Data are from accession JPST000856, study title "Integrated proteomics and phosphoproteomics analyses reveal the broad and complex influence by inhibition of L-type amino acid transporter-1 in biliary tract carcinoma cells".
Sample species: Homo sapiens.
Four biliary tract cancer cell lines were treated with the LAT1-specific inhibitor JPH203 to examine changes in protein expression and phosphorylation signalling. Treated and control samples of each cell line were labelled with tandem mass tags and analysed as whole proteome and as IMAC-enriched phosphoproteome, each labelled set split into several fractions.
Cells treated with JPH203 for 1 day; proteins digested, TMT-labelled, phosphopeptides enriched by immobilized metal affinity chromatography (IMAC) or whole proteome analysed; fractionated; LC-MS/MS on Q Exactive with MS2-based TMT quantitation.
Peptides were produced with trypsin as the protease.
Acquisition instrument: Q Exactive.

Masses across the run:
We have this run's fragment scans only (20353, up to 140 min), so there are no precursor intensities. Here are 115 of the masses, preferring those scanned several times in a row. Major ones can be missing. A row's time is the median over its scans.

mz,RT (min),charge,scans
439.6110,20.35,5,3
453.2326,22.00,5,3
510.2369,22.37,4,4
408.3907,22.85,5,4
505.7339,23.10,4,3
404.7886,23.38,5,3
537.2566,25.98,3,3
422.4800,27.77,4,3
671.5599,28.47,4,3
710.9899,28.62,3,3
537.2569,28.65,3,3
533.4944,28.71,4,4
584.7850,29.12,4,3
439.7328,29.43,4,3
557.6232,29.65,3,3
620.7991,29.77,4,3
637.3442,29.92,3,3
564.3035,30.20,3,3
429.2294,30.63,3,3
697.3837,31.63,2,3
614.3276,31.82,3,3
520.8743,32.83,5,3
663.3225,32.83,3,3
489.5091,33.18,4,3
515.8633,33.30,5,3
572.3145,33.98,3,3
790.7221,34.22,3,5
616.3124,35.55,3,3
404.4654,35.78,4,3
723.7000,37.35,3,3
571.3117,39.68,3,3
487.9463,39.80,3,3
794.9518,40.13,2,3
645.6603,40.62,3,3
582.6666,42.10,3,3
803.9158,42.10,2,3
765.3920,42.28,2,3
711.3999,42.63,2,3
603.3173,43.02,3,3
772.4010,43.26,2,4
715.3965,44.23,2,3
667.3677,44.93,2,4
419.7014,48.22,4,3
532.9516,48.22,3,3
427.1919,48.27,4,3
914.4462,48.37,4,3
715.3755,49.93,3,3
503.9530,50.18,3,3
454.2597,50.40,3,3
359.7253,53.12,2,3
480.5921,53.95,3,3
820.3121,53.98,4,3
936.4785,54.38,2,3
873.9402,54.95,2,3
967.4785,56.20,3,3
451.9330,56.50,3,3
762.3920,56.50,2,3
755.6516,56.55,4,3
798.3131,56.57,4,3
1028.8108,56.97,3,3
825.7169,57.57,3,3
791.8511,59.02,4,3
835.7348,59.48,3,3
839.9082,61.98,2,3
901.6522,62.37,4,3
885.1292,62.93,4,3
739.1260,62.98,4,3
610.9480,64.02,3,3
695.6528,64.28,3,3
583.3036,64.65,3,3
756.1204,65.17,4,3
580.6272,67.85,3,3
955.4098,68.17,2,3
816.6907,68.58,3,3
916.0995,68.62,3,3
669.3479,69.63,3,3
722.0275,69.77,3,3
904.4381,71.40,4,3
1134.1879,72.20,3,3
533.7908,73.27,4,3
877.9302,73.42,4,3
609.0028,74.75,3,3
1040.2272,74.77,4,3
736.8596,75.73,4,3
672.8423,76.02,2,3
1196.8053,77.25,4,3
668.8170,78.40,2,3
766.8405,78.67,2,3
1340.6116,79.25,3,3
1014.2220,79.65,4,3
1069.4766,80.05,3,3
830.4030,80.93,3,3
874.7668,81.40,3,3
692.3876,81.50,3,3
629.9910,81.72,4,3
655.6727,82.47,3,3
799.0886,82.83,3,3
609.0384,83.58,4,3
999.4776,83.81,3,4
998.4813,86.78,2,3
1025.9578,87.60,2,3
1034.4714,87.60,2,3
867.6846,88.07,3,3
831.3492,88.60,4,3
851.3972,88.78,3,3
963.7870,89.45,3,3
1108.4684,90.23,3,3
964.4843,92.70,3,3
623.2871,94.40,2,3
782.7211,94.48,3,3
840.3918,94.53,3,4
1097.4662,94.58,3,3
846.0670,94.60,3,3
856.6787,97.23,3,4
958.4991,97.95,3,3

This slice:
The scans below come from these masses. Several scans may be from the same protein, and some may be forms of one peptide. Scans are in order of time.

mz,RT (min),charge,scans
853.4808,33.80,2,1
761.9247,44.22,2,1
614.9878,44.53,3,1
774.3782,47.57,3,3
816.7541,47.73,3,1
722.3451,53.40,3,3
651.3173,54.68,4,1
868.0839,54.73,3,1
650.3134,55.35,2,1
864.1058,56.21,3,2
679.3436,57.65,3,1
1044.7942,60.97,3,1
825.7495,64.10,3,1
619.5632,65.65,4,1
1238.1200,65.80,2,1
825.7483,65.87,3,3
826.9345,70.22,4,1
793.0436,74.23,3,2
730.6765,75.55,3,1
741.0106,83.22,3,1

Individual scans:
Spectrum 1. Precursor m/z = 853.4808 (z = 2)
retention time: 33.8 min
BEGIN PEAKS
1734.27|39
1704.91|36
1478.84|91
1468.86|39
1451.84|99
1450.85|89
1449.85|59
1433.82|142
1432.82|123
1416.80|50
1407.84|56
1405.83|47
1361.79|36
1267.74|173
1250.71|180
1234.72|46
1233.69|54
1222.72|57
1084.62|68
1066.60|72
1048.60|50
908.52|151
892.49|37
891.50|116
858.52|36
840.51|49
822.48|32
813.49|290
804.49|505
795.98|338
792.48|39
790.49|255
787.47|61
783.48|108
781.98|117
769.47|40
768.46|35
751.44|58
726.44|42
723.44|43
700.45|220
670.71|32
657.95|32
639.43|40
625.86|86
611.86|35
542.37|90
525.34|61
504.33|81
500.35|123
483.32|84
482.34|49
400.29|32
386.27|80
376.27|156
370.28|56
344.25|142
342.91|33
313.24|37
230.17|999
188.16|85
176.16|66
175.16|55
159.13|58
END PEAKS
Fragment assignments: 230.17 (intact tag), 804.49 (p-98(2+)), 700.45 (y4), 376.27 (y1), 908.52 (b6-98), 542.37 (b2), 504.33 (y2), 386.27 (b1), 1066.60 (y8-98), 525.34 (b2-17), 751.44 (b4-17), 1222.72 (y9-98), 840.51 (y6-98), 769.47 (y5-98), 639.43 (b3), 768.46 (b4), 611.86 (y9-98(2+)), 822.48 (b5-17)
Shortlist:
* (tmt)-RRPEAS(ph)PVQK(tmt) (99%)
Protein: MAP7 domain-containing protein 1 (MAP7D1, Q3KQU3)

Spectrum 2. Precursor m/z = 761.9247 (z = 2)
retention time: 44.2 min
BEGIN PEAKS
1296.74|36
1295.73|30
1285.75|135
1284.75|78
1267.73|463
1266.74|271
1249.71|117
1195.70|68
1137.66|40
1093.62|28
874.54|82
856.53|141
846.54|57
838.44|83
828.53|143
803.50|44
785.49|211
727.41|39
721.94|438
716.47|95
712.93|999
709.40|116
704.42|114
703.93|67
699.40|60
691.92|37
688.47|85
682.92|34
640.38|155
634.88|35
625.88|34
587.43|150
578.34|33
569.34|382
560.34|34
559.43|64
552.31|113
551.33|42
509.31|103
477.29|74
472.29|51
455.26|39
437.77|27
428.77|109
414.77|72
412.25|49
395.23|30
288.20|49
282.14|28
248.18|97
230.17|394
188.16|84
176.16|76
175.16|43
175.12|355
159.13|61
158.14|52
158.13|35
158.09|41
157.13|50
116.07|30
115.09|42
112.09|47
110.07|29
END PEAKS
Fragment assignments: 712.93 (p-98(2+)), 230.17 (intact tag), 569.34 (y5), 175.12 (y1), 785.49 (b3-98), 640.38 (y6), 587.43 (b1), 856.53 (b4-98), 709.40 (y7-98), 552.31 (y5-17), 428.77 (b4-98(2+)), 716.47 (b2), 688.47 (a2), 838.44 (y8-98), 477.29 (b5-98(2+)), 559.43 (a1), 472.29 (y4), 288.20 (y2), 112.09 (immonium R-17), 551.33 (y5-18), 158.09 (y1-17), 1137.66 (b7-98), 455.26 (y4-17), 625.88 (b8-98(2+)), 395.23 (int. PPSL), 282.14 (int. PPS)
Shortlist:
* (tmt)-K(tmt)ES(ph)APPSLR (99%)
Protein: Histone deacetylase 7 (HDAC7, Q8WUI4)

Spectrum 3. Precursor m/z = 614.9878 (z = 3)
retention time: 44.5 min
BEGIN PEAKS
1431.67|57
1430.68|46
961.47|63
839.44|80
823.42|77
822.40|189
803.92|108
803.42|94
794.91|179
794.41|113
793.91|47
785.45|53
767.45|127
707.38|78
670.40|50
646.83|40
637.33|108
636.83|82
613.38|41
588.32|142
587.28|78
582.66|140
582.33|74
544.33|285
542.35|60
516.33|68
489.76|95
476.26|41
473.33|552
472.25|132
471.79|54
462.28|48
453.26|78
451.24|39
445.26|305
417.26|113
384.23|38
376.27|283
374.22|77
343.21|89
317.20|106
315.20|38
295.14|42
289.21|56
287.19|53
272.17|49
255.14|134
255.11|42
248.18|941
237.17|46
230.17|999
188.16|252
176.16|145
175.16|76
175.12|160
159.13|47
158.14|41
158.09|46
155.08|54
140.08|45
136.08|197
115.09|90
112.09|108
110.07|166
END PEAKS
Fragment assignments: 230.17 (intact tag), 473.33 (y2), 445.26 (b3), 544.33 (b4), 376.27 (y1), 136.08 (immonium Y), 582.66 (p-98(3+) 13C), 417.26 (a3), 112.09 (immonium R-17), 637.33 (b11-98(2+) 13C), 317.20 (b1), 489.76 (b7(2+)), 636.83 (b11-98(2+)), 374.22 (b2), 582.33 (p-98(3+)), 516.33 (a4), 542.35 (y3-98), 289.21 (a1), 462.28 (y7-98(2+)), 237.17 (y2(2+)), 384.23 (y6-98(2+))
Shortlist:
* (tmt)-SGAVYDRPGAS(ph)PK(tmt) (99%)
Protein: Nuclear pore complex protein Nup160 (NUP160, Q12769)

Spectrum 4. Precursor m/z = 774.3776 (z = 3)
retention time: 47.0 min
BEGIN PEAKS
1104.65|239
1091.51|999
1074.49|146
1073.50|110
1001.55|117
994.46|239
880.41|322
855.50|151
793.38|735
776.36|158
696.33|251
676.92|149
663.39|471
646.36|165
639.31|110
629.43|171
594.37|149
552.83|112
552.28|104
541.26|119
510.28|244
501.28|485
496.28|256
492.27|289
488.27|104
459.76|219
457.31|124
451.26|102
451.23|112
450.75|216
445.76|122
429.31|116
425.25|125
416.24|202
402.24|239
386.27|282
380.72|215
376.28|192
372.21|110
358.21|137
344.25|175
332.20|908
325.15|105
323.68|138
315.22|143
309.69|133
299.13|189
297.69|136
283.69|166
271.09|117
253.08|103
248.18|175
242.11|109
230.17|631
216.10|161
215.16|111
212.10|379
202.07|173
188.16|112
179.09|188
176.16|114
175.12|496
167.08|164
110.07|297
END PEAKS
Fragment assignments: 1091.51 (y10), 332.20 (b4-98(2+)), 793.38 (y7), 230.17 (intact tag), 175.12 (y1), 663.39 (b4-98), 212.10 (int. PN), 880.41 (y8), 110.07 (immonium H), 386.27 (b1), 696.33 (y6), 510.28 (b8-98(2+)), 994.46 (y9), 459.76 (b7-98(2+)), 380.72 (b5-98(2+)), 416.24 (b6-98(2+)), 299.13 (int. PNS), 776.36 (y7-17), 594.37 (b3), 1074.49 (y10-17), 297.69 (b3(2+)), 457.31 (b2), 429.31 (a2), 451.23 (y3), 639.31 (y5), 1073.50 (y10-18), 242.11 (int. SPG), 552.28 (y4)
Shortlist:
* (tmt)-RAHS(ph)PASTLPNSPGSTFER (99%)
Protein: Collagen alpha-1(XVII) chain (COL17A1, Q9UMD9)

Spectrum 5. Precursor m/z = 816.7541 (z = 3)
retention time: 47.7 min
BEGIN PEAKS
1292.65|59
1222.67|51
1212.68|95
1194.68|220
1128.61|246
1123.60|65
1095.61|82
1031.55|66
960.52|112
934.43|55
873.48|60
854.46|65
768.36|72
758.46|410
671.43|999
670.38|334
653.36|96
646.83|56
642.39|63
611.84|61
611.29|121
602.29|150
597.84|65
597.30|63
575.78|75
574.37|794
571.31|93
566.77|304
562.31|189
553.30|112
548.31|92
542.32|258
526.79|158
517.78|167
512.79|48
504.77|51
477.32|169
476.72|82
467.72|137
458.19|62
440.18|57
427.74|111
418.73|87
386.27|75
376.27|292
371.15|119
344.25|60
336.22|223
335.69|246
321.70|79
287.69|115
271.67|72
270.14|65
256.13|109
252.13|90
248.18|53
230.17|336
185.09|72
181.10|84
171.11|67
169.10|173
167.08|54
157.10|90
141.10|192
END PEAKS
Fragment assignments: 671.43 (y4), 574.37 (y3), 758.46 (y5), 230.17 (intact tag), 670.38 (b4-98), 566.77 (b8-18(2+)), 376.27 (y1), 542.32 (b3-98), 335.69 (b4-98(2+)), 1128.61 (y9), 336.22 (y4(2+)), 141.10 (int. PA-28), 562.31 (b9-98(2+)), 169.10 (int. PA), 477.32 (y2), 526.79 (b8-98(2+)), 602.29 (b9-18(2+)), 467.72 (b6-18(2+)), 611.29 (b9(2+)), 371.15 (int. PASD), 287.69 (y3(2+)), 553.30 (int. PSPTAV), 960.52 (y7), 427.74 (b6-98(2+)), 256.13 (int. PAS), 157.10 (int. PS-28), 252.13 (int. PTA-18), 476.72 (b6(2+)), 575.78 (b8(2+)), 386.27 (b1), 768.36 (b4), 185.09 (int. PS), 271.67 (b3-98(2+)), 171.11 (int. AV), 1031.55 (y8), 854.46 (b6-98), 270.14 (int. PTA), 1123.60 (b9-98), 458.19 (int. PASDS), 611.84 (b10-98(2+)), 873.48 (y6), 934.43 (b6-18), 167.08 (int. PS-18), 1222.67 (b10-98)
Shortlist:
* (tmt)-RSS(ph)QPSPTAVPASDSPPTK(tmt) (55%)
* (tmt)-RS(ph)SQPSPTAVPASDSPPTK(tmt) (45%)
Protein: MAP7 domain-containing protein 1 (MAP7D1, Q3KQU3)

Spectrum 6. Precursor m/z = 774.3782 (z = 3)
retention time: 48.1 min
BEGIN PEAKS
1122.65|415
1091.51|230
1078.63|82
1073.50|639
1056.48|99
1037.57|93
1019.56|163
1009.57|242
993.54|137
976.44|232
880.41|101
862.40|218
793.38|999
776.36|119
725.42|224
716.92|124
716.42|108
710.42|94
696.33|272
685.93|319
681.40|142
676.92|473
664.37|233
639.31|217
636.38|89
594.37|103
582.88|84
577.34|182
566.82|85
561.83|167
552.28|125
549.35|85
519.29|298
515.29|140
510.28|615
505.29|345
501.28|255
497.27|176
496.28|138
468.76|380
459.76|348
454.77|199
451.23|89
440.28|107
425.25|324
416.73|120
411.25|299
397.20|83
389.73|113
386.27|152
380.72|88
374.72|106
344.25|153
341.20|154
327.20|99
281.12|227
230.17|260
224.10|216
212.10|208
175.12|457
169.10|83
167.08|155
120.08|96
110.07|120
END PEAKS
The same precursor as scan 4. A modification may sit on another residue here, which would move the fragments between the two sites. The peaks in common include that scan's b1, b3, y1, y3, y4, y5, y6 and y7.
Fragment assignments: 793.38 (y7), 1073.50 (y10-98), 510.28 (b8-18(2+)), 175.12 (y1), 468.76 (b7(2+)), 459.76 (b7-18(2+)), 425.25 (b6(2+)), 519.29 (b8(2+)), 696.33 (y6), 230.17 (intact tag), 1009.57 (a8), 664.37 (b4-17), 976.44 (y9-98), 862.40 (y8-98), 639.31 (y5), 212.10 (int. PN), 577.34 (b3-17), 1019.56 (b8-18), 341.20 (b4(2+)), 386.27 (b1), 681.40 (b4), 552.28 (y4), 110.07 (immonium H), 416.73 (b6-17(2+)), 776.36 (y7-17), 389.73 (b5(2+)), 440.28 (b2-17), 594.37 (b3), 120.08 (immonium F), 1037.57 (b8), 451.23 (y3), 380.72 (b5-18(2+)), 566.82 (b9-18(2+)), 169.10 (int. PA), 397.20 (y7(2+))
Shortlist:
* (tmt)-RAHSPASTLPNS(ph)PGSTFER (75%)
* (tmt)-RAHSPAST(ph)LPNSPGSTFER (20%)
* (tmt)-RAHSPAS(ph)TLPNSPGSTFER (5%)
Protein: Collagen alpha-1(XVII) chain (COL17A1, Q9UMD9)

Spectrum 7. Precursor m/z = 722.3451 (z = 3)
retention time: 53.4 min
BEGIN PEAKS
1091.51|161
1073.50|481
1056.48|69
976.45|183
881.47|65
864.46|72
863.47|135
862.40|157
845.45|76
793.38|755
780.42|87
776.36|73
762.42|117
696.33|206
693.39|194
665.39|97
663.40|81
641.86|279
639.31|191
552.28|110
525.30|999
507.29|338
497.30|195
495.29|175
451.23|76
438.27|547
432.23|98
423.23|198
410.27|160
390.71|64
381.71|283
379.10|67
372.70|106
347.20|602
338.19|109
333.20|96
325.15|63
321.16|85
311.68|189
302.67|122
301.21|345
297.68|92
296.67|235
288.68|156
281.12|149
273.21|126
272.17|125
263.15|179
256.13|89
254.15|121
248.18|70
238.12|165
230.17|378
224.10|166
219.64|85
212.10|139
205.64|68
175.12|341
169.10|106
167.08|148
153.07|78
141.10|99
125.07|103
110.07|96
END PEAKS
Compared with scan 4, this peptide measures about 156.10 Da lighter. Shared peaks include scan 4's y1, y3, y4, y5, y6 and y7. Shifted by that mass, divided by the ion's charge: scan 4's b2 to 301.21 (b1 here), b3 to 438.27 (b2 here), b3(2+) to 219.64 (b2(2+) here).
Fragment assignments: 525.30 (b3), 793.38 (y7), 347.20 (b5(2+)), 438.27 (b2), 1073.50 (y10-98), 230.17 (intact tag), 301.21 (b1), 175.12 (y1), 507.29 (b3-18), 381.71 (b6-18(2+)), 696.33 (y6), 497.30 (a3), 693.39 (b5), 639.31 (y5), 311.68 (b4(2+)), 976.45 (y9-98), 263.15 (b3(2+)), 238.12 (int. SPA-18), 410.27 (a2), 862.40 (y8-98), 212.10 (int. PN), 273.21 (a1), 302.67 (b4-18(2+)), 254.15 (b3-18(2+)), 552.28 (y4), 338.19 (b5-18(2+)), 169.10 (int. PA), 141.10 (int. PA-28), 432.23 (b7-18(2+)), 665.39 (a5), 110.07 (immonium H), 256.13 (int. SPA), 780.42 (b6), 219.64 (b2(2+)), 451.23 (y3), 776.36 (y7-17), 379.10 (int. PNS(ph)), 390.71 (b6(2+))
Shortlist:
* (tmt)-AHSPASTLPNS(ph)PGSTFER (98%)
Protein: Collagen alpha-1(XVII) chain (COL17A1, Q9UMD9)

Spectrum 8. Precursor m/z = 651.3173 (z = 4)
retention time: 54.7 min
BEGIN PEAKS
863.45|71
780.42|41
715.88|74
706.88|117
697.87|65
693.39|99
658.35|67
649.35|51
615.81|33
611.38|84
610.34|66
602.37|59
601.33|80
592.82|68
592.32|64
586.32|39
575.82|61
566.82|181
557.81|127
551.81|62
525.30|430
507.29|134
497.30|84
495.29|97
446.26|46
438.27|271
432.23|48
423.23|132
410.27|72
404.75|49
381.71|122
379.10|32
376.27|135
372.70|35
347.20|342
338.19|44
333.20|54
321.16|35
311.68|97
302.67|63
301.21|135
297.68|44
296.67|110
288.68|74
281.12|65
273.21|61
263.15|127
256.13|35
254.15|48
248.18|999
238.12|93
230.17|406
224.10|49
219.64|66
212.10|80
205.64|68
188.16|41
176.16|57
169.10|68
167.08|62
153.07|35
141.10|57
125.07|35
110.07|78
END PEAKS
Fragment assignments: 525.30 (b3), 230.17 (intact tag), 347.20 (b5(2+)), 438.27 (b2), 566.82 (y8-98(2+)), 376.27 (y1), 301.21 (b1), 507.29 (b3-18), 263.15 (b3(2+)), 381.71 (b6-98(2+)), 693.39 (b5), 311.68 (b4(2+)), 238.12 (int. SPA-18), 497.30 (a3), 212.10 (int. PN), 110.07 (immonium H), 715.88 (y11-98(2+)), 410.27 (a2), 863.45 (b7-98), 169.10 (int. PA), 219.64 (b2(2+)), 610.34 (y9-98(2+)), 302.67 (b4-18(2+)), 273.21 (a1), 141.10 (int. PA-28), 404.75 (y4(2+)), 254.15 (b3-18(2+)), 432.23 (b7-98(2+)), 446.26 (y5-98(2+)), 338.19 (b5-18(2+)), 256.13 (int. SPA), 615.81 (y8(2+))
Shortlist:
* (tmt)-AHSPAS(ph)TLPNSPGST(ph)FERK(tmt) (40%)
* (tmt)-AHSPAST(ph)LPNSPGST(ph)FERK(tmt) (35%)
* (tmt)-AHSPAS(ph)TLPNSPGS(ph)TFERK(tmt) (5%)
* (tmt)-AHSPAST(ph)LPNSPGS(ph)TFERK(tmt) (5%)
Protein: Collagen alpha-1(XVII) chain (COL17A1, Q9UMD9)

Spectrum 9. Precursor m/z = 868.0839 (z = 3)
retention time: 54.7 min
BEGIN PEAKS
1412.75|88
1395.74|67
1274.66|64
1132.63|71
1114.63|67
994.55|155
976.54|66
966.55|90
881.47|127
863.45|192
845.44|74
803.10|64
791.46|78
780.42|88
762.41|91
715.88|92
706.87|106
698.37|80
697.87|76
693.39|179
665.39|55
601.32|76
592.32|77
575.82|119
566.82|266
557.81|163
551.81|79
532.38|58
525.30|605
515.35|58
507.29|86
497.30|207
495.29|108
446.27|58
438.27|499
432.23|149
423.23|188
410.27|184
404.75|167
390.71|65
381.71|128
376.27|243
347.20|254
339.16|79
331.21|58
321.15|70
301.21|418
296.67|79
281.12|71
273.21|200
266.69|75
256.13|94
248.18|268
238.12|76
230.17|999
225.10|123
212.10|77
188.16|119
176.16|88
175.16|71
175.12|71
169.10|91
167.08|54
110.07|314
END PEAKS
Against scan 7, this peptide measures about 437.22 Da heavier. Recurring here: that scan's b1, b2, b3, b5, b5(2+), b6 and b6(2+).
Fragment assignments: 230.17 (intact tag), 525.30 (b3), 438.27 (b2), 301.21 (b1), 110.07 (immonium H), 566.82 (y8-98(2+)), 347.20 (b5(2+)), 376.27 (y1), 497.30 (a3), 273.21 (a1), 863.45 (b7-18), 410.27 (a2), 693.39 (b5), 404.75 (y4(2+)), 994.55 (b8), 432.23 (b7-18(2+)), 381.71 (b6-18(2+)), 881.47 (b7), 225.10 (int. HS), 256.13 (int. SPA), 762.41 (b6-18), 169.10 (int. PA), 966.55 (a8), 780.42 (b6), 507.29 (b3-18), 791.46 (y4-17), 212.10 (int. PN), 238.12 (int. SPA-18), 266.69 (y2(2+)), 1132.63 (y8-98), 976.54 (b8-18), 390.71 (b6(2+)), 1274.66 (b11-98), 532.38 (y2), 515.35 (y2-17), 446.27 (y5-98(2+)), 331.21 (y3(2+)), 665.39 (a5)
Shortlist:
* (tmt)-AHSPASTLPNS(ph)PGST(ph)FERK(tmt) (80%)
* (tmt)-AHSPASTLPNS(ph)PGS(ph)TFERK(tmt) (15%)
Protein: Collagen alpha-1(XVII) chain (COL17A1, Q9UMD9)

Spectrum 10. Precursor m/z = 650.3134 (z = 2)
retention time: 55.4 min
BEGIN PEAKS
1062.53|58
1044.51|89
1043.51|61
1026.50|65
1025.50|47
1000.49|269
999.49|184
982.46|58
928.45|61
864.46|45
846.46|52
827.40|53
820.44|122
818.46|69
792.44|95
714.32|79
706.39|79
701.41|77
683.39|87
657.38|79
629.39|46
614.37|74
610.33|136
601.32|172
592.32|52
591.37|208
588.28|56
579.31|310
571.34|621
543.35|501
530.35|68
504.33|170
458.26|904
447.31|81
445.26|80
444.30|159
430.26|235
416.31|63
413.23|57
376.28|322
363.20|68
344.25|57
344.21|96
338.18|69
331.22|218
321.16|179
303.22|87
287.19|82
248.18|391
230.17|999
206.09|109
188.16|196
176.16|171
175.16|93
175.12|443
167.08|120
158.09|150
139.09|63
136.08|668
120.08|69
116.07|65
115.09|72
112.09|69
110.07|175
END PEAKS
Fragment assignments: 230.17 (intact tag), 136.08 (immonium Y), 175.12 (y1), 331.22 (b1), 321.16 (y2-17), 601.32 (p-98(2+)), 444.30 (b2), 158.09 (y1-17), 303.22 (a1), 701.41 (b5-98), 614.37 (b4-98), 112.09 (immonium R-17), 338.18 (y2), 416.31 (a2), 588.28 (y4), 864.46 (b6-98)
Shortlist:
* (tmt)-TITS(ph)SYYR (70%)
* (tmt)-TIT(ph)SSYYR (30%)
Protein: Ras-related protein Rab-1A (RAB1A, P62820) (or a close relative)

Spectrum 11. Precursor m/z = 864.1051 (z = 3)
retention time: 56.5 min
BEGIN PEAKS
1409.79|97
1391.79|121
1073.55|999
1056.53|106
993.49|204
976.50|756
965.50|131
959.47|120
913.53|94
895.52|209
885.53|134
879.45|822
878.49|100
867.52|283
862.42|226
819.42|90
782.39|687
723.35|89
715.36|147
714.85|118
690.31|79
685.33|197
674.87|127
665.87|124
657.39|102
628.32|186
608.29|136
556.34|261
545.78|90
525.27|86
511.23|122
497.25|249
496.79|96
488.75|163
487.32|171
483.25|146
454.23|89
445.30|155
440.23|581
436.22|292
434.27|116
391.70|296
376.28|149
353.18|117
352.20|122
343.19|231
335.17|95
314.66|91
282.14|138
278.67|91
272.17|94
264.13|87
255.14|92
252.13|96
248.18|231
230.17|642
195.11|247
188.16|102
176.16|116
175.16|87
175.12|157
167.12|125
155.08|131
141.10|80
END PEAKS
Fragment assignments: 1073.55 (y10), 879.45 (y8), 976.50 (y9), 782.39 (y7), 230.17 (intact tag), 440.23 (y8(2+)), 391.70 (y7(2+)), 556.34 (b3-98), 497.25 (b6(2+)), 195.11 (int. PP), 343.19 (b4-98(2+)), 862.42 (y8-17), 895.52 (b6-98), 993.49 (b6), 628.32 (y5), 487.32 (b2), 488.75 (y9(2+)), 175.12 (y1), 715.36 (b11-18(2+) 13C), 282.14 (int. PPS), 608.29 (int. PPGPMQ), 155.08 (int. PG), 965.50 (a6), 674.87 (b11-98(2+)), 167.12 (int. PP-28), 511.23 (int. PGPMQ), 959.47 (y9-17), 714.85 (b11-18(2+)), 353.18 (int. PPSA), 1056.53 (y10-17), 252.13 (int. PPG), 496.79 (b7-98(2+)), 272.17 (y2), 255.14 (y2-17), 314.66 (y5(2+)), 278.67 (b3-98(2+)), 545.78 (b7(2+)), 454.23 (int. PPSAT), 264.13 (int. PPS-18), 525.27 (int. PPSATA)
Shortlist:
* (tmt)-TRS(ph)EPLPPSATAPPPPGPMQPR (90%)
* (tmt)-T(ph)RSEPLPPSATAPPPPGPMQPR (10%)
Protein: Histone deacetylase 7 (HDAC7, Q8WUI4)

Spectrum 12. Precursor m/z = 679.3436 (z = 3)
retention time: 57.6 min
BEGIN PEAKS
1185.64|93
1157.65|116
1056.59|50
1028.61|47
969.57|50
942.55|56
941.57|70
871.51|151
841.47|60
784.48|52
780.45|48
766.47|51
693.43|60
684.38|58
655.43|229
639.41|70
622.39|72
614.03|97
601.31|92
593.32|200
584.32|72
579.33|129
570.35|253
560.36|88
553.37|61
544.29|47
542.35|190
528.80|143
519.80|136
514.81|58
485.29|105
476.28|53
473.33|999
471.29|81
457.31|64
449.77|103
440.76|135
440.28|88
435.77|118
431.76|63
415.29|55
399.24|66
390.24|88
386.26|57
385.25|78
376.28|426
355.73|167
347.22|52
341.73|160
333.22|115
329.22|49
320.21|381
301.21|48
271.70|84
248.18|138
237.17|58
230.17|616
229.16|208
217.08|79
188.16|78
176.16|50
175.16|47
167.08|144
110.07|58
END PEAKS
Fragment assignments: 473.33 (y2), 230.17 (intact tag), 376.28 (y1), 320.21 (b4-98(2+)), 655.43 (y4-98), 229.16 (b2(2+)), 593.32 (b10-98(2+)), 542.35 (y3-98), 355.73 (b5-98(2+)), 871.51 (y6-98), 528.80 (b9-98(2+)), 485.29 (b8-98(2+)), 449.77 (b7-98(2+)), 1185.64 (b10-98), 440.28 (b2-17), 217.08 (int. SE), 639.41 (b4-98), 399.24 (b6-98(2+)), 457.31 (b2), 553.37 (b3-17), 237.17 (y2(2+)), 942.55 (y7-98), 784.48 (y5-98), 1056.59 (b9-98), 969.57 (b8-98), 301.21 (b1)
Shortlist:
* (tmt)-ARLS(ph)ASTASELS(ph)PK(tmt) (98%)
Protein: MAP7 domain-containing protein 1 (MAP7D1, Q3KQU3)

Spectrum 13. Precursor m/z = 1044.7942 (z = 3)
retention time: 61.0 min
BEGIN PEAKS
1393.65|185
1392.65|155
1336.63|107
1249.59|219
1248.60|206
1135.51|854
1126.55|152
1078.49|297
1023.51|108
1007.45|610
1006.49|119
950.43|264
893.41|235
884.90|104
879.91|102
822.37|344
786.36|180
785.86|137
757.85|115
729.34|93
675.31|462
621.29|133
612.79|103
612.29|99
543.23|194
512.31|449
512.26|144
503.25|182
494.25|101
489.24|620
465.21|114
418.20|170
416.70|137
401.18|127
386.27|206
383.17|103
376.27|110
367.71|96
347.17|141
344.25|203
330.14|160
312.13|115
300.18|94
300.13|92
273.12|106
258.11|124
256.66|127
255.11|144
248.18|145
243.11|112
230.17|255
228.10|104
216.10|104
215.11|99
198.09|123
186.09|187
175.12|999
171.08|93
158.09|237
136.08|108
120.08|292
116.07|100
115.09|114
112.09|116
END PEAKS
Fragment assignments: 175.12 (y1), 1135.51 (y13), 489.24 (y5), 1007.45 (y11), 675.31 (y7), 512.31 (b3-98), 822.37 (y8), 1078.49 (y12), 120.08 (immonium F), 950.43 (y10), 230.17 (intact tag), 158.09 (y1-17), 893.41 (y9), 1249.59 (y14 13C), 386.27 (b1), 1248.60 (y14), 186.09 (int. GGA), 1393.65 (y16 13C), 786.36 (b15-98(2+) 13C), 418.20 (y4), 330.14 (y3-17), 1392.65 (y16), 512.26 (b8-98(2+)), 347.17 (y3), 785.86 (b15-98(2+)), 621.29 (b10-98(2+)), 401.18 (y4-17), 256.66 (b3-98(2+)), 258.11 (int. GEA), 198.09 (int. TGG-18), 112.09 (immonium R-17), 465.21 (b6-18(2+)), 243.11 (int. GGGA), 1023.51 (b8-98), 136.08 (immonium Y), 273.12 (y2-17), 216.10 (int. TGG), 300.18 (b4-98(2+))
Shortlist:
* (tmt)-RGS(ph)SYSSSMSTGGGGAGSLGAGGAFGEAAGDR via the M+1 peak (90%)
Protein: Collagen alpha-1(XVII) chain (COL17A1, Q9UMD9)

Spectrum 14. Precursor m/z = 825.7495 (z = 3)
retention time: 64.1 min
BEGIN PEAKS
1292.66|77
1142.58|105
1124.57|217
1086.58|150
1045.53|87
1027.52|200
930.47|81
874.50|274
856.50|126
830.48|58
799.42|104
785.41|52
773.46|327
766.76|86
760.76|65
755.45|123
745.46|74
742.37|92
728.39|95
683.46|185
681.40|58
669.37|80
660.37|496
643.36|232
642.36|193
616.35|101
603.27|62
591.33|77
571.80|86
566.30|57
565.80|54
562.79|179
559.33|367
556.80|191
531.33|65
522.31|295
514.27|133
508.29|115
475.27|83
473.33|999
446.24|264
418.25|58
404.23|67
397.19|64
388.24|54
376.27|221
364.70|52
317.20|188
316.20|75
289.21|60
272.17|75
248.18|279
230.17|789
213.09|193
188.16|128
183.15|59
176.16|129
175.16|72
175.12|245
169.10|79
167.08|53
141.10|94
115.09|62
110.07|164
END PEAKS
Fragment assignments: 473.33 (y2), 230.17 (intact tag), 643.36 (b5-98), 376.27 (y1), 317.20 (b1), 683.46 (y4), 475.27 (b3), 289.21 (a1), 388.24 (b2)
Shortlist:
* (tmt)-SASVS(ph)PTRNS(ph)SNTLPIPK(tmt) via the M+1 peak (15%)
* (tmt)-SASVS(ph)PTRNSS(ph)NTLPIPK(tmt) via the M+1 peak (15%)
* (tmt)-SASVS(ph)PT(ph)RNSSNTLPIPK(tmt) via the M+1 peak (10%)
* (tmt)-SASVS(ph)PTRNSSNT(ph)LPIPK(tmt) via the M+1 peak (10%)
Protein: Collagen alpha-1(XVII) chain (COL17A1, Q9UMD9), if the peptide is right

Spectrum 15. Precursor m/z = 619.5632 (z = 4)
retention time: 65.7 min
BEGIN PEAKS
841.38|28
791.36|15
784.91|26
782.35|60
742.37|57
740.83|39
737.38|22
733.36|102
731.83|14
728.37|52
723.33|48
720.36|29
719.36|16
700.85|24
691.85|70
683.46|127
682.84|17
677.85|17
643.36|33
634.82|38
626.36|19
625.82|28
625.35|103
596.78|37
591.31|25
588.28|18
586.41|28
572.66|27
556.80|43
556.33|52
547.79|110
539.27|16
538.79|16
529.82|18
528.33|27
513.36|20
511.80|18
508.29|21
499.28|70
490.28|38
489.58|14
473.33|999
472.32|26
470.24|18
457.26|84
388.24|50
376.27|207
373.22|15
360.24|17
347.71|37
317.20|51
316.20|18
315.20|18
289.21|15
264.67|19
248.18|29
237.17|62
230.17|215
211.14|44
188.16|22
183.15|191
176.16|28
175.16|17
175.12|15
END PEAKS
Fragment assignments: 473.33 (y2), 230.17 (intact tag), 376.27 (y1), 183.15 (int. LP-28), 683.46 (y4), 457.26 (b3-98), 499.28 (b8-98(2+)), 237.17 (y2(2+)), 556.33 (b4-98), 317.20 (b1), 388.24 (b2), 723.33 (b5-18), 211.14 (int. LP), 596.78 (b9-17(2+)), 643.36 (b5-98), 586.41 (y3), 360.24 (a2), 539.27 (b8-18(2+)), 289.21 (a1)
Shortlist:
* (tmt)-SAS(ph)VSPTRNSS(ph)NTLPIPK(tmt) via the M+1 peak (20%)
* (tmt)-SAS(ph)VSPTRNS(ph)SNTLPIPK(tmt) via the M+1 peak (20%)
* (tmt)-SAS(ph)VS(ph)PTRNSSNTLPIPK(tmt) via the M+1 peak (15%)
* (tmt)-SAS(ph)VSPTRNSSNT(ph)LPIPK(tmt) via the M+1 peak (15%)
Protein: Collagen alpha-1(XVII) chain (COL17A1, Q9UMD9), if the peptide is right

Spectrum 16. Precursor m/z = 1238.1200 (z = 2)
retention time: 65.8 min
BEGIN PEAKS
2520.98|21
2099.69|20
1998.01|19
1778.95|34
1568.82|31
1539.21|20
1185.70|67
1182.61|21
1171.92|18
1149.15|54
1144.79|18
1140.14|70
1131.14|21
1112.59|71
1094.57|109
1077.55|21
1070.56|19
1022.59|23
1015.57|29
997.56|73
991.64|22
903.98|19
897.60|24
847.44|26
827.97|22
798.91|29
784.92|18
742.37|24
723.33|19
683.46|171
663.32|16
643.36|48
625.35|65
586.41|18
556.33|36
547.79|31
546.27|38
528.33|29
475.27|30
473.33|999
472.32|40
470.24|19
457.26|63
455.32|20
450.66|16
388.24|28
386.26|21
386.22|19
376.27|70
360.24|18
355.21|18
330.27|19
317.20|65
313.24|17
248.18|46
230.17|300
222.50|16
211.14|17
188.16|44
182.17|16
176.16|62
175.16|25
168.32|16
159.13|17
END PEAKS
Fragment assignments: 473.33 (y2), 230.17 (intact tag), 683.46 (y4), 997.56 (b8-98), 376.27 (y1), 317.20 (b1), 457.26 (b3-18), 643.36 (b5-98), 556.33 (b4-18), 475.27 (b3), 388.24 (b2), 897.60 (y6), 455.32 (y2-18), 723.33 (b5-18), 360.24 (a2), 355.21 (int. PTR), 586.41 (y3), 211.14 (int. LP)
Shortlist:
* (tmt)-SASVS(ph)PTRNS(ph)SNTLPIPK(tmt) via the M+1 peak (20%)
* (tmt)-SASVSPTRNS(ph)S(ph)NTLPIPK(tmt) via the M+1 peak (20%)
* (tmt)-SASVS(ph)PTRNSS(ph)NTLPIPK(tmt) via the M+1 peak (15%)
* (tmt)-SASVS(ph)PT(ph)RNSSNTLPIPK(tmt) via the M+1 peak (10%)
Protein: Collagen alpha-1(XVII) chain (COL17A1, Q9UMD9), if the peptide is right

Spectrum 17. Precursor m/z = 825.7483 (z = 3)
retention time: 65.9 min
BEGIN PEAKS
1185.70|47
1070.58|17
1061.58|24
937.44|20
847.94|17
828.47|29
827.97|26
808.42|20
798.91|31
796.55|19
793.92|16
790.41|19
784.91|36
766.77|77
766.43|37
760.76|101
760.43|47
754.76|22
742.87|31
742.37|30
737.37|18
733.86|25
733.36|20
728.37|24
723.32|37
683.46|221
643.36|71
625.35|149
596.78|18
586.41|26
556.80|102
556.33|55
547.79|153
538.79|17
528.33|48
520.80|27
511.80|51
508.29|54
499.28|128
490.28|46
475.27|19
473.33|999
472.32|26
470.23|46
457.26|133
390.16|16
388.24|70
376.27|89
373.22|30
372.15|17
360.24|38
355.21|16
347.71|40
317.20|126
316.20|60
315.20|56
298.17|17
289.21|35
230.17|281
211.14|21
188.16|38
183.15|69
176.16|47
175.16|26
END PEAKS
Fragment assignments: 473.33 (y2), 230.17 (intact tag), 683.46 (y4), 457.26 (b3-18), 317.20 (b1), 376.27 (y1), 643.36 (b5-98), 388.24 (b2), 183.15 (int. LP-28), 556.33 (b4-18), 1185.70 (y9), 360.24 (a2), 723.32 (b5-18), 289.21 (a1), 586.41 (y3), 211.14 (int. LP), 796.55 (y5), 475.27 (b3), 596.78 (b9-98(2+)), 390.16 (int. SSNT)
Shortlist:
* (tmt)-SASVS(ph)PT(ph)RN(deam)SSNTLPIPK(tmt) (40%)
* (tmt)-SASVS(ph)PTRNSS(ph)NTLPIPK(tmt) via the M+1 peak (5%)
* (tmt)-SAS(ph)VSPTRNSS(ph)NTLPIPK(tmt) via the M+1 peak (5%)
* (tmt)-SASVS(ph)PTRNS(ph)SNTLPIPK(tmt) via the M+1 peak (5%)
Protein: Collagen alpha-1(XVII) chain (COL17A1, Q9UMD9), if the peptide is right

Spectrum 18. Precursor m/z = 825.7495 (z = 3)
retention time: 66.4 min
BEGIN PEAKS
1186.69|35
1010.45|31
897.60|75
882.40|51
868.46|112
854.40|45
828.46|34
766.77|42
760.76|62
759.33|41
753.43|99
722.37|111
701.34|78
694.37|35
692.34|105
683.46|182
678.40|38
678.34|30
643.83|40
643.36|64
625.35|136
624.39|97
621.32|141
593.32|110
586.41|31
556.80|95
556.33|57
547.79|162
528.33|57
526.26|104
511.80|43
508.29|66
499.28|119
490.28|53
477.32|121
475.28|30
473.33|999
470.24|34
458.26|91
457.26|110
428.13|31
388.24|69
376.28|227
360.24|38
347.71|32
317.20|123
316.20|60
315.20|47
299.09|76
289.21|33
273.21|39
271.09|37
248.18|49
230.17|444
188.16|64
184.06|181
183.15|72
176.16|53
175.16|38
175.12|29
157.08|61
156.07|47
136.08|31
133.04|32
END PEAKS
Fragment assignments: 473.33 (y2), 230.17 (intact tag), 376.28 (y1), 683.46 (y4), 317.20 (b1), 499.28 (b8-98(2+)), 457.26 (b3-18), 897.60 (y6), 388.24 (b2), 643.36 (b5-98), 556.33 (b4-18), 360.24 (a2), 289.21 (a1), 586.41 (y3)
Shortlist:
* (tmt)-SASVS(ph)PTRNS(ph)SNTLPIPK(tmt) via the M+1 peak (30%)
* (tmt)-SASVS(ph)PTRNSS(ph)NTLPIPK(tmt) via the M+1 peak (30%)
* (tmt)-SAS(ph)VSPTRNS(ph)SNTLPIPK(tmt) via the M+1 peak (15%)
* (tmt)-SAS(ph)VSPTRNSS(ph)NTLPIPK(tmt) via the M+1 peak (10%)
Protein: Collagen alpha-1(XVII) chain (COL17A1, Q9UMD9)

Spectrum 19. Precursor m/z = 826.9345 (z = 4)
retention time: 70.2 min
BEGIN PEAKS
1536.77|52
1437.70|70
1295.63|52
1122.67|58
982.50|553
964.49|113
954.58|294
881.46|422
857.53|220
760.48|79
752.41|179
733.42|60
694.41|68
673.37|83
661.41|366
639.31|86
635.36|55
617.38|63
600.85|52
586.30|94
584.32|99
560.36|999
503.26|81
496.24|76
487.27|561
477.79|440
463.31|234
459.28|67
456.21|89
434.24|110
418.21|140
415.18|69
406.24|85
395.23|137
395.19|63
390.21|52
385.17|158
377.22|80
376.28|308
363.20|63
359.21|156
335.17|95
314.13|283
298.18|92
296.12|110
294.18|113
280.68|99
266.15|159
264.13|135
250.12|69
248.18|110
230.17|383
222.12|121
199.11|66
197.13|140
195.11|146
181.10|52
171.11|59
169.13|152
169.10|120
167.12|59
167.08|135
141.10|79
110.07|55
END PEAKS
Fragment assignments: 560.36 (y3), 487.27 (b2), 982.50 (b7), 477.79 (y7(2+)), 881.46 (b6), 230.17 (intact tag), 661.41 (y4), 376.28 (y1), 954.58 (y7), 314.13 (int. PTD), 463.31 (y2), 857.53 (y6), 752.41 (b5), 266.15 (int. PPA), 385.17 (int. PTDA), 359.21 (b1), 169.13 (int. PV-28), 195.11 (int. PP), 197.13 (int. PV), 395.23 (int. PPVT), 169.10 (int. PA), 964.49 (b7-18), 294.18 (int. PPV), 296.12 (int. PTD-18), 434.24 (int. PPAPA), 584.32 (b3), 280.68 (y3(2+)), 298.18 (int. PVT), 456.21 (int. PTDAA), 141.10 (int. PA-28), 760.48 (y5), 496.24 (int. PPAET), 1437.70 (b12), 415.18 (int. TPTD), 694.41 (y12(2+)), 459.28 (a2), 199.11 (int. TP), 395.19 (int. PPAE), 363.20 (int. PPAP), 171.11 (int. AV), 167.12 (int. PP-28), 1122.67 (y9), 1536.77 (b13), 181.10 (int. TP-18), 1295.63 (b10)
Shortlist:
* (tmt)-EQPPAETPTDAAVLTS(ph)PPAPAPPVTPSK(tmt) (85%)
* (tmt)-EQPPAETPTDAAVLT(ph)SPPAPAPPVTPSK(tmt) (10%)
Protein: MAP7 domain-containing protein 1 (MAP7D1, Q3KQU3)

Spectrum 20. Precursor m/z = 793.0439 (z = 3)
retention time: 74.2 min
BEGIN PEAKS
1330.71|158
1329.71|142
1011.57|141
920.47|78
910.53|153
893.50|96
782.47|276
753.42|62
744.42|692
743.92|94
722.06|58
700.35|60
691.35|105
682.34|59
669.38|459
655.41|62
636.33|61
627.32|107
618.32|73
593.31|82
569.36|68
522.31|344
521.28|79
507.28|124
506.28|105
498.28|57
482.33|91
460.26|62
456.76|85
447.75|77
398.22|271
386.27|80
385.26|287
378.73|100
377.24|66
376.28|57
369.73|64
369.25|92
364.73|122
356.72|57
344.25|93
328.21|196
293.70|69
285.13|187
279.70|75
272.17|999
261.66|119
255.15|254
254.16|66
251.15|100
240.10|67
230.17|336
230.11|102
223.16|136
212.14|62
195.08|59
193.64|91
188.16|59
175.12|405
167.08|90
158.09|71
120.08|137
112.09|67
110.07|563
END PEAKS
Fragment assignments: 272.17 (y2), 110.07 (immonium H), 669.38 (y5), 175.12 (y1), 522.31 (y4), 230.17 (intact tag), 385.26 (y3), 782.47 (y6), 398.22 (int. LFH), 255.15 (y2-17), 328.21 (b4-98(2+)), 285.13 (int. FH), 910.53 (y7), 1011.57 (y8), 120.08 (immonium F), 223.16 (int. HI-28), 261.66 (y4(2+)), 230.11 (int. TQ), 378.73 (b5-98(2+)), 251.15 (int. HI), 893.50 (y7-17), 482.33 (b2-17), 193.64 (b1(2+)), 386.27 (b1), 158.09 (y1-17), 293.70 (b3(2+)), 569.36 (b3-17), 112.09 (immonium R-17), 254.16 (y2-18), 655.41 (b4-98)
Shortlist:
* (tmt)-RLSS(ph)TSS(ph)EETQLFHIPR (45%)
* (tmt)-RLSS(ph)TS(ph)SEETQLFHIPR (45%)
Protein: Prominin-2 (PROM2, Q8N271)

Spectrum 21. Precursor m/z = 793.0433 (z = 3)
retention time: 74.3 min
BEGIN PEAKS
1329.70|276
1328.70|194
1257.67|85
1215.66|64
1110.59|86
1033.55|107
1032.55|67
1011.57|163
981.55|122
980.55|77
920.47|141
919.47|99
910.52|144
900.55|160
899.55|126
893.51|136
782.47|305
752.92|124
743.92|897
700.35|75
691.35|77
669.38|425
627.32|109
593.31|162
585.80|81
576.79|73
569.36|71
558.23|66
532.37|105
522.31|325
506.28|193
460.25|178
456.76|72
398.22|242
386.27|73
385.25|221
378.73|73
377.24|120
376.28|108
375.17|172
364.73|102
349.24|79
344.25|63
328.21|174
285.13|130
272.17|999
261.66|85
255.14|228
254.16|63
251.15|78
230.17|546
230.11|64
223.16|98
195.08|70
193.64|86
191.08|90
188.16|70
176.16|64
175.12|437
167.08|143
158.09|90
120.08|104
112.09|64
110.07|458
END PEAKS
Fragment assignments: 272.17 (y2), 230.17 (intact tag), 110.07 (immonium H), 175.12 (y1), 669.38 (y5), 522.31 (y4), 782.47 (y6), 398.22 (int. LFH), 255.14 (y2-17), 385.25 (y3), 328.21 (b4-98(2+)), 1011.57 (y8), 910.52 (y7), 893.51 (y7-17), 285.13 (int. FH), 120.08 (immonium F), 223.16 (int. HI-28), 158.09 (y1-17), 193.64 (b1(2+)), 261.66 (y4(2+)), 251.15 (int. HI), 378.73 (b5-98(2+)), 386.27 (b1), 569.36 (b3-17), 230.11 (int. TQ), 112.09 (immonium R-17), 254.16 (y2-18)
Shortlist:
* (tmt)-RLSS(ph)TSS(ph)EETQLFHIPR (45%)
* (tmt)-RLSS(ph)TS(ph)SEETQLFHIPR (35%)
* (tmt)-RLS(ph)STSS(ph)EETQLFHIPR (5%)
Protein: Prominin-2 (PROM2, Q8N271)

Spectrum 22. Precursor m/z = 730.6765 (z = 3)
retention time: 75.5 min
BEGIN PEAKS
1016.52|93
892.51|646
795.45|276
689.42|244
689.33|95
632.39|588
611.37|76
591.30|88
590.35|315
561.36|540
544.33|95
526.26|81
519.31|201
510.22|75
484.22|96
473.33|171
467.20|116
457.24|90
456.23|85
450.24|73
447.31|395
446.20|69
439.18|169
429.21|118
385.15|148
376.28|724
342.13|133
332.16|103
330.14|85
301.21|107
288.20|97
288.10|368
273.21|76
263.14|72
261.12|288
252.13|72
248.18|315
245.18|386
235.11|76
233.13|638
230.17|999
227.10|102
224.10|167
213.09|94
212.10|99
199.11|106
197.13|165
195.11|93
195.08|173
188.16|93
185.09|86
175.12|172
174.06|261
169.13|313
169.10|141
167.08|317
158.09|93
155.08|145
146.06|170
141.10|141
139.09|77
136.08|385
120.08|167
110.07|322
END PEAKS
Fragment assignments: 230.17 (intact tag), 376.28 (y1), 892.51 (y6), 632.39 (y4), 561.36 (y3), 447.31 (y2), 136.08 (immonium Y), 288.10 (b2), 795.45 (y5), 174.06 (b1), 146.06 (a1), 385.15 (b3), 467.20 (b4-17), 332.16 (int. PYA), 484.22 (b4), 544.33 (y3-17), 456.23 (a4), 446.20 (int. PYAN)
Shortlist:
* (ac)-MNPVYS(ph)PGSSGVPYANAK(tmt) (70%)
* (ac)-MNPVYSPGS(ph)SGVPYANAK(tmt) (10%)
* (ac)-MNPVYSPGSS(ph)GVPYANAK(tmt) (10%)
Protein: Myelin-associated neurite-outgrowth inhibitor (FAM168B, A1KXE4)

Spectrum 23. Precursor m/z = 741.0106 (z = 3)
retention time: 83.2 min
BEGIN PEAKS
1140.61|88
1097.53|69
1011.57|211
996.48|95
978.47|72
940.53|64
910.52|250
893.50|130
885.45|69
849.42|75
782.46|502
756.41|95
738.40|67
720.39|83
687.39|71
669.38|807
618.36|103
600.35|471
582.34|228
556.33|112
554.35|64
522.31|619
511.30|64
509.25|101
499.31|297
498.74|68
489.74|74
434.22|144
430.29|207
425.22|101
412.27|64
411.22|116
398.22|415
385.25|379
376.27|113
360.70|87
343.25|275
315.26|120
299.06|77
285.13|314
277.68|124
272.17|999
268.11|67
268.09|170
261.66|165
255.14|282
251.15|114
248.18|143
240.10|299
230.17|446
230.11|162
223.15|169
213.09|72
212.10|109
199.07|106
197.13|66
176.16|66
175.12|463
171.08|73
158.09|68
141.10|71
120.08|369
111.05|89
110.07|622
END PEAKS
Fragment assignments: 272.17 (y2), 669.38 (y5), 110.07 (immonium H), 522.31 (y4), 782.46 (y6), 600.35 (b4-18), 175.12 (y1), 230.17 (intact tag), 398.22 (int. LFH), 385.25 (y3), 120.08 (immonium F), 285.13 (int. FH), 499.31 (b3-18), 255.14 (y2-17), 343.25 (b1), 910.52 (y7), 1011.57 (y8), 430.29 (b2), 223.15 (int. HI-28), 261.66 (y4(2+)), 230.11 (int. TQ), 893.50 (y7-17), 315.26 (a1), 251.15 (int. HI), 212.10 (int. TQ-18), 618.36 (b4), 1140.61 (y9), 687.39 (b5-98), 158.09 (y1-17), 511.30 (int. LFHI), 412.27 (b2-18)
Shortlist:
* (tmt)-LSSTS(ph)S(ph)EETQLFHIPR (70%)
* (tmt)-LSS(ph)TSS(ph)EETQLFHIPR (15%)
* (tmt)-LSST(ph)SS(ph)EETQLFHIPR (5%)
Protein: Prominin-2 (PROM2, Q8N271)

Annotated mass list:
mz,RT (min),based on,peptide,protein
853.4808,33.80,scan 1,(tmt)-RRPEAS(ph)PVQK(tmt),MAP7D1
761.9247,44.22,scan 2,(tmt)-K(tmt)ES(ph)APPSLR,HDAC7
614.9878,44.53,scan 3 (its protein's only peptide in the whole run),(tmt)-SGAVYDRPGAS(ph)PK(tmt),NUP160 (rests on one peptide)
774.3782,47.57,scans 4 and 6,(tmt)-RAHS(ph)PASTLPNSPGSTFER,COL17A1
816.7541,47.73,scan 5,(tmt)-RSS(ph)QPSPTAVPASDSPPTK(tmt) (site uncertain),MAP7D1
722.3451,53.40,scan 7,(tmt)-AHSPASTLPNS(ph)PGSTFER,COL17A1
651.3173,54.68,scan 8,(tmt)-AHSPAS(ph)TLPNSPGST(ph)FERK(tmt) (site uncertain),COL17A1
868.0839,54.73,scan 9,(tmt)-AHSPASTLPNS(ph)PGST(ph)FERK(tmt) (site uncertain),COL17A1
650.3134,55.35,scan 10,(tmt)-TITS(ph)SYYR (site uncertain),RAB1A (or a close relative)
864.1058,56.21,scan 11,(tmt)-TRS(ph)EPLPPSATAPPPPGPMQPR (site uncertain),HDAC7
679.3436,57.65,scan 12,(tmt)-ARLS(ph)ASTASELS(ph)PK(tmt),MAP7D1
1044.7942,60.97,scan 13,(tmt)-RGS(ph)SYSSSMSTGGGGAGSLGAGGAFGEAAGDR via the M+1 peak,COL17A1
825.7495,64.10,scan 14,(tmt)-SASVS(ph)PTRNS(ph)SNTLPIPK(tmt) via the M+1 peak (only a guess),"COL17A1, if the peptide is right"
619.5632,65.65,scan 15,(tmt)-SAS(ph)VSPTRNSS(ph)NTLPIPK(tmt) via the M+1 peak (only a guess),"COL17A1, if the peptide is right"
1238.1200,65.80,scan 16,(tmt)-SASVS(ph)PTRNS(ph)SNTLPIPK(tmt) via the M+1 peak (only a guess),"COL17A1, if the peptide is right"
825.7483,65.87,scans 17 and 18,(tmt)-SASVS(ph)PT(ph)RN(deam)SSNTLPIPK(tmt) (only a guess),"COL17A1, if the peptide is right"
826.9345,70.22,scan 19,(tmt)-EQPPAETPTDAAVLTS(ph)PPAPAPPVTPSK(tmt) (site uncertain),MAP7D1
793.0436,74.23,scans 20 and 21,(tmt)-RLSS(ph)TSS(ph)EETQLFHIPR (site uncertain),PROM2
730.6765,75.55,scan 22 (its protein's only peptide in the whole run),(ac)-MNPVYS(ph)PGSSGVPYANAK(tmt) (site uncertain),FAM168B (rests on one peptide)
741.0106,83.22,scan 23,(tmt)-LSSTS(ph)S(ph)EETQLFHIPR (site uncertain),PROM2

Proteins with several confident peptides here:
- Scans 1, 5, 12 and 19: 4 peptides of MAP7 domain-containing protein 1 (MAP7D1, Q3KQU3). These scans cover residues 111-129, 405-414, 449-462 and 561-588 of its 841 residues.
- Scans 2 and 11: 2 peptides of Histone deacetylase 7 (HDAC7, Q8WUI4). These scans cover residues 179-187 and 356-377 of its 952 residues.
- Scans 4, 6, 7, 8, 9, 13 and 18: 5 peptides of Collagen alpha-1(XVII) chain (COL17A1, Q9UMD9). These scans cover residues 82-101, 170-187 and 1303-1334 of its 1497 residues. Scans 14, 15, 16 and 17 may belong here too.
- Scans 20, 21 and 23: 2 peptides of Prominin-2 (PROM2, Q8N271). These scans cover residues 812-828 of its 834 residues.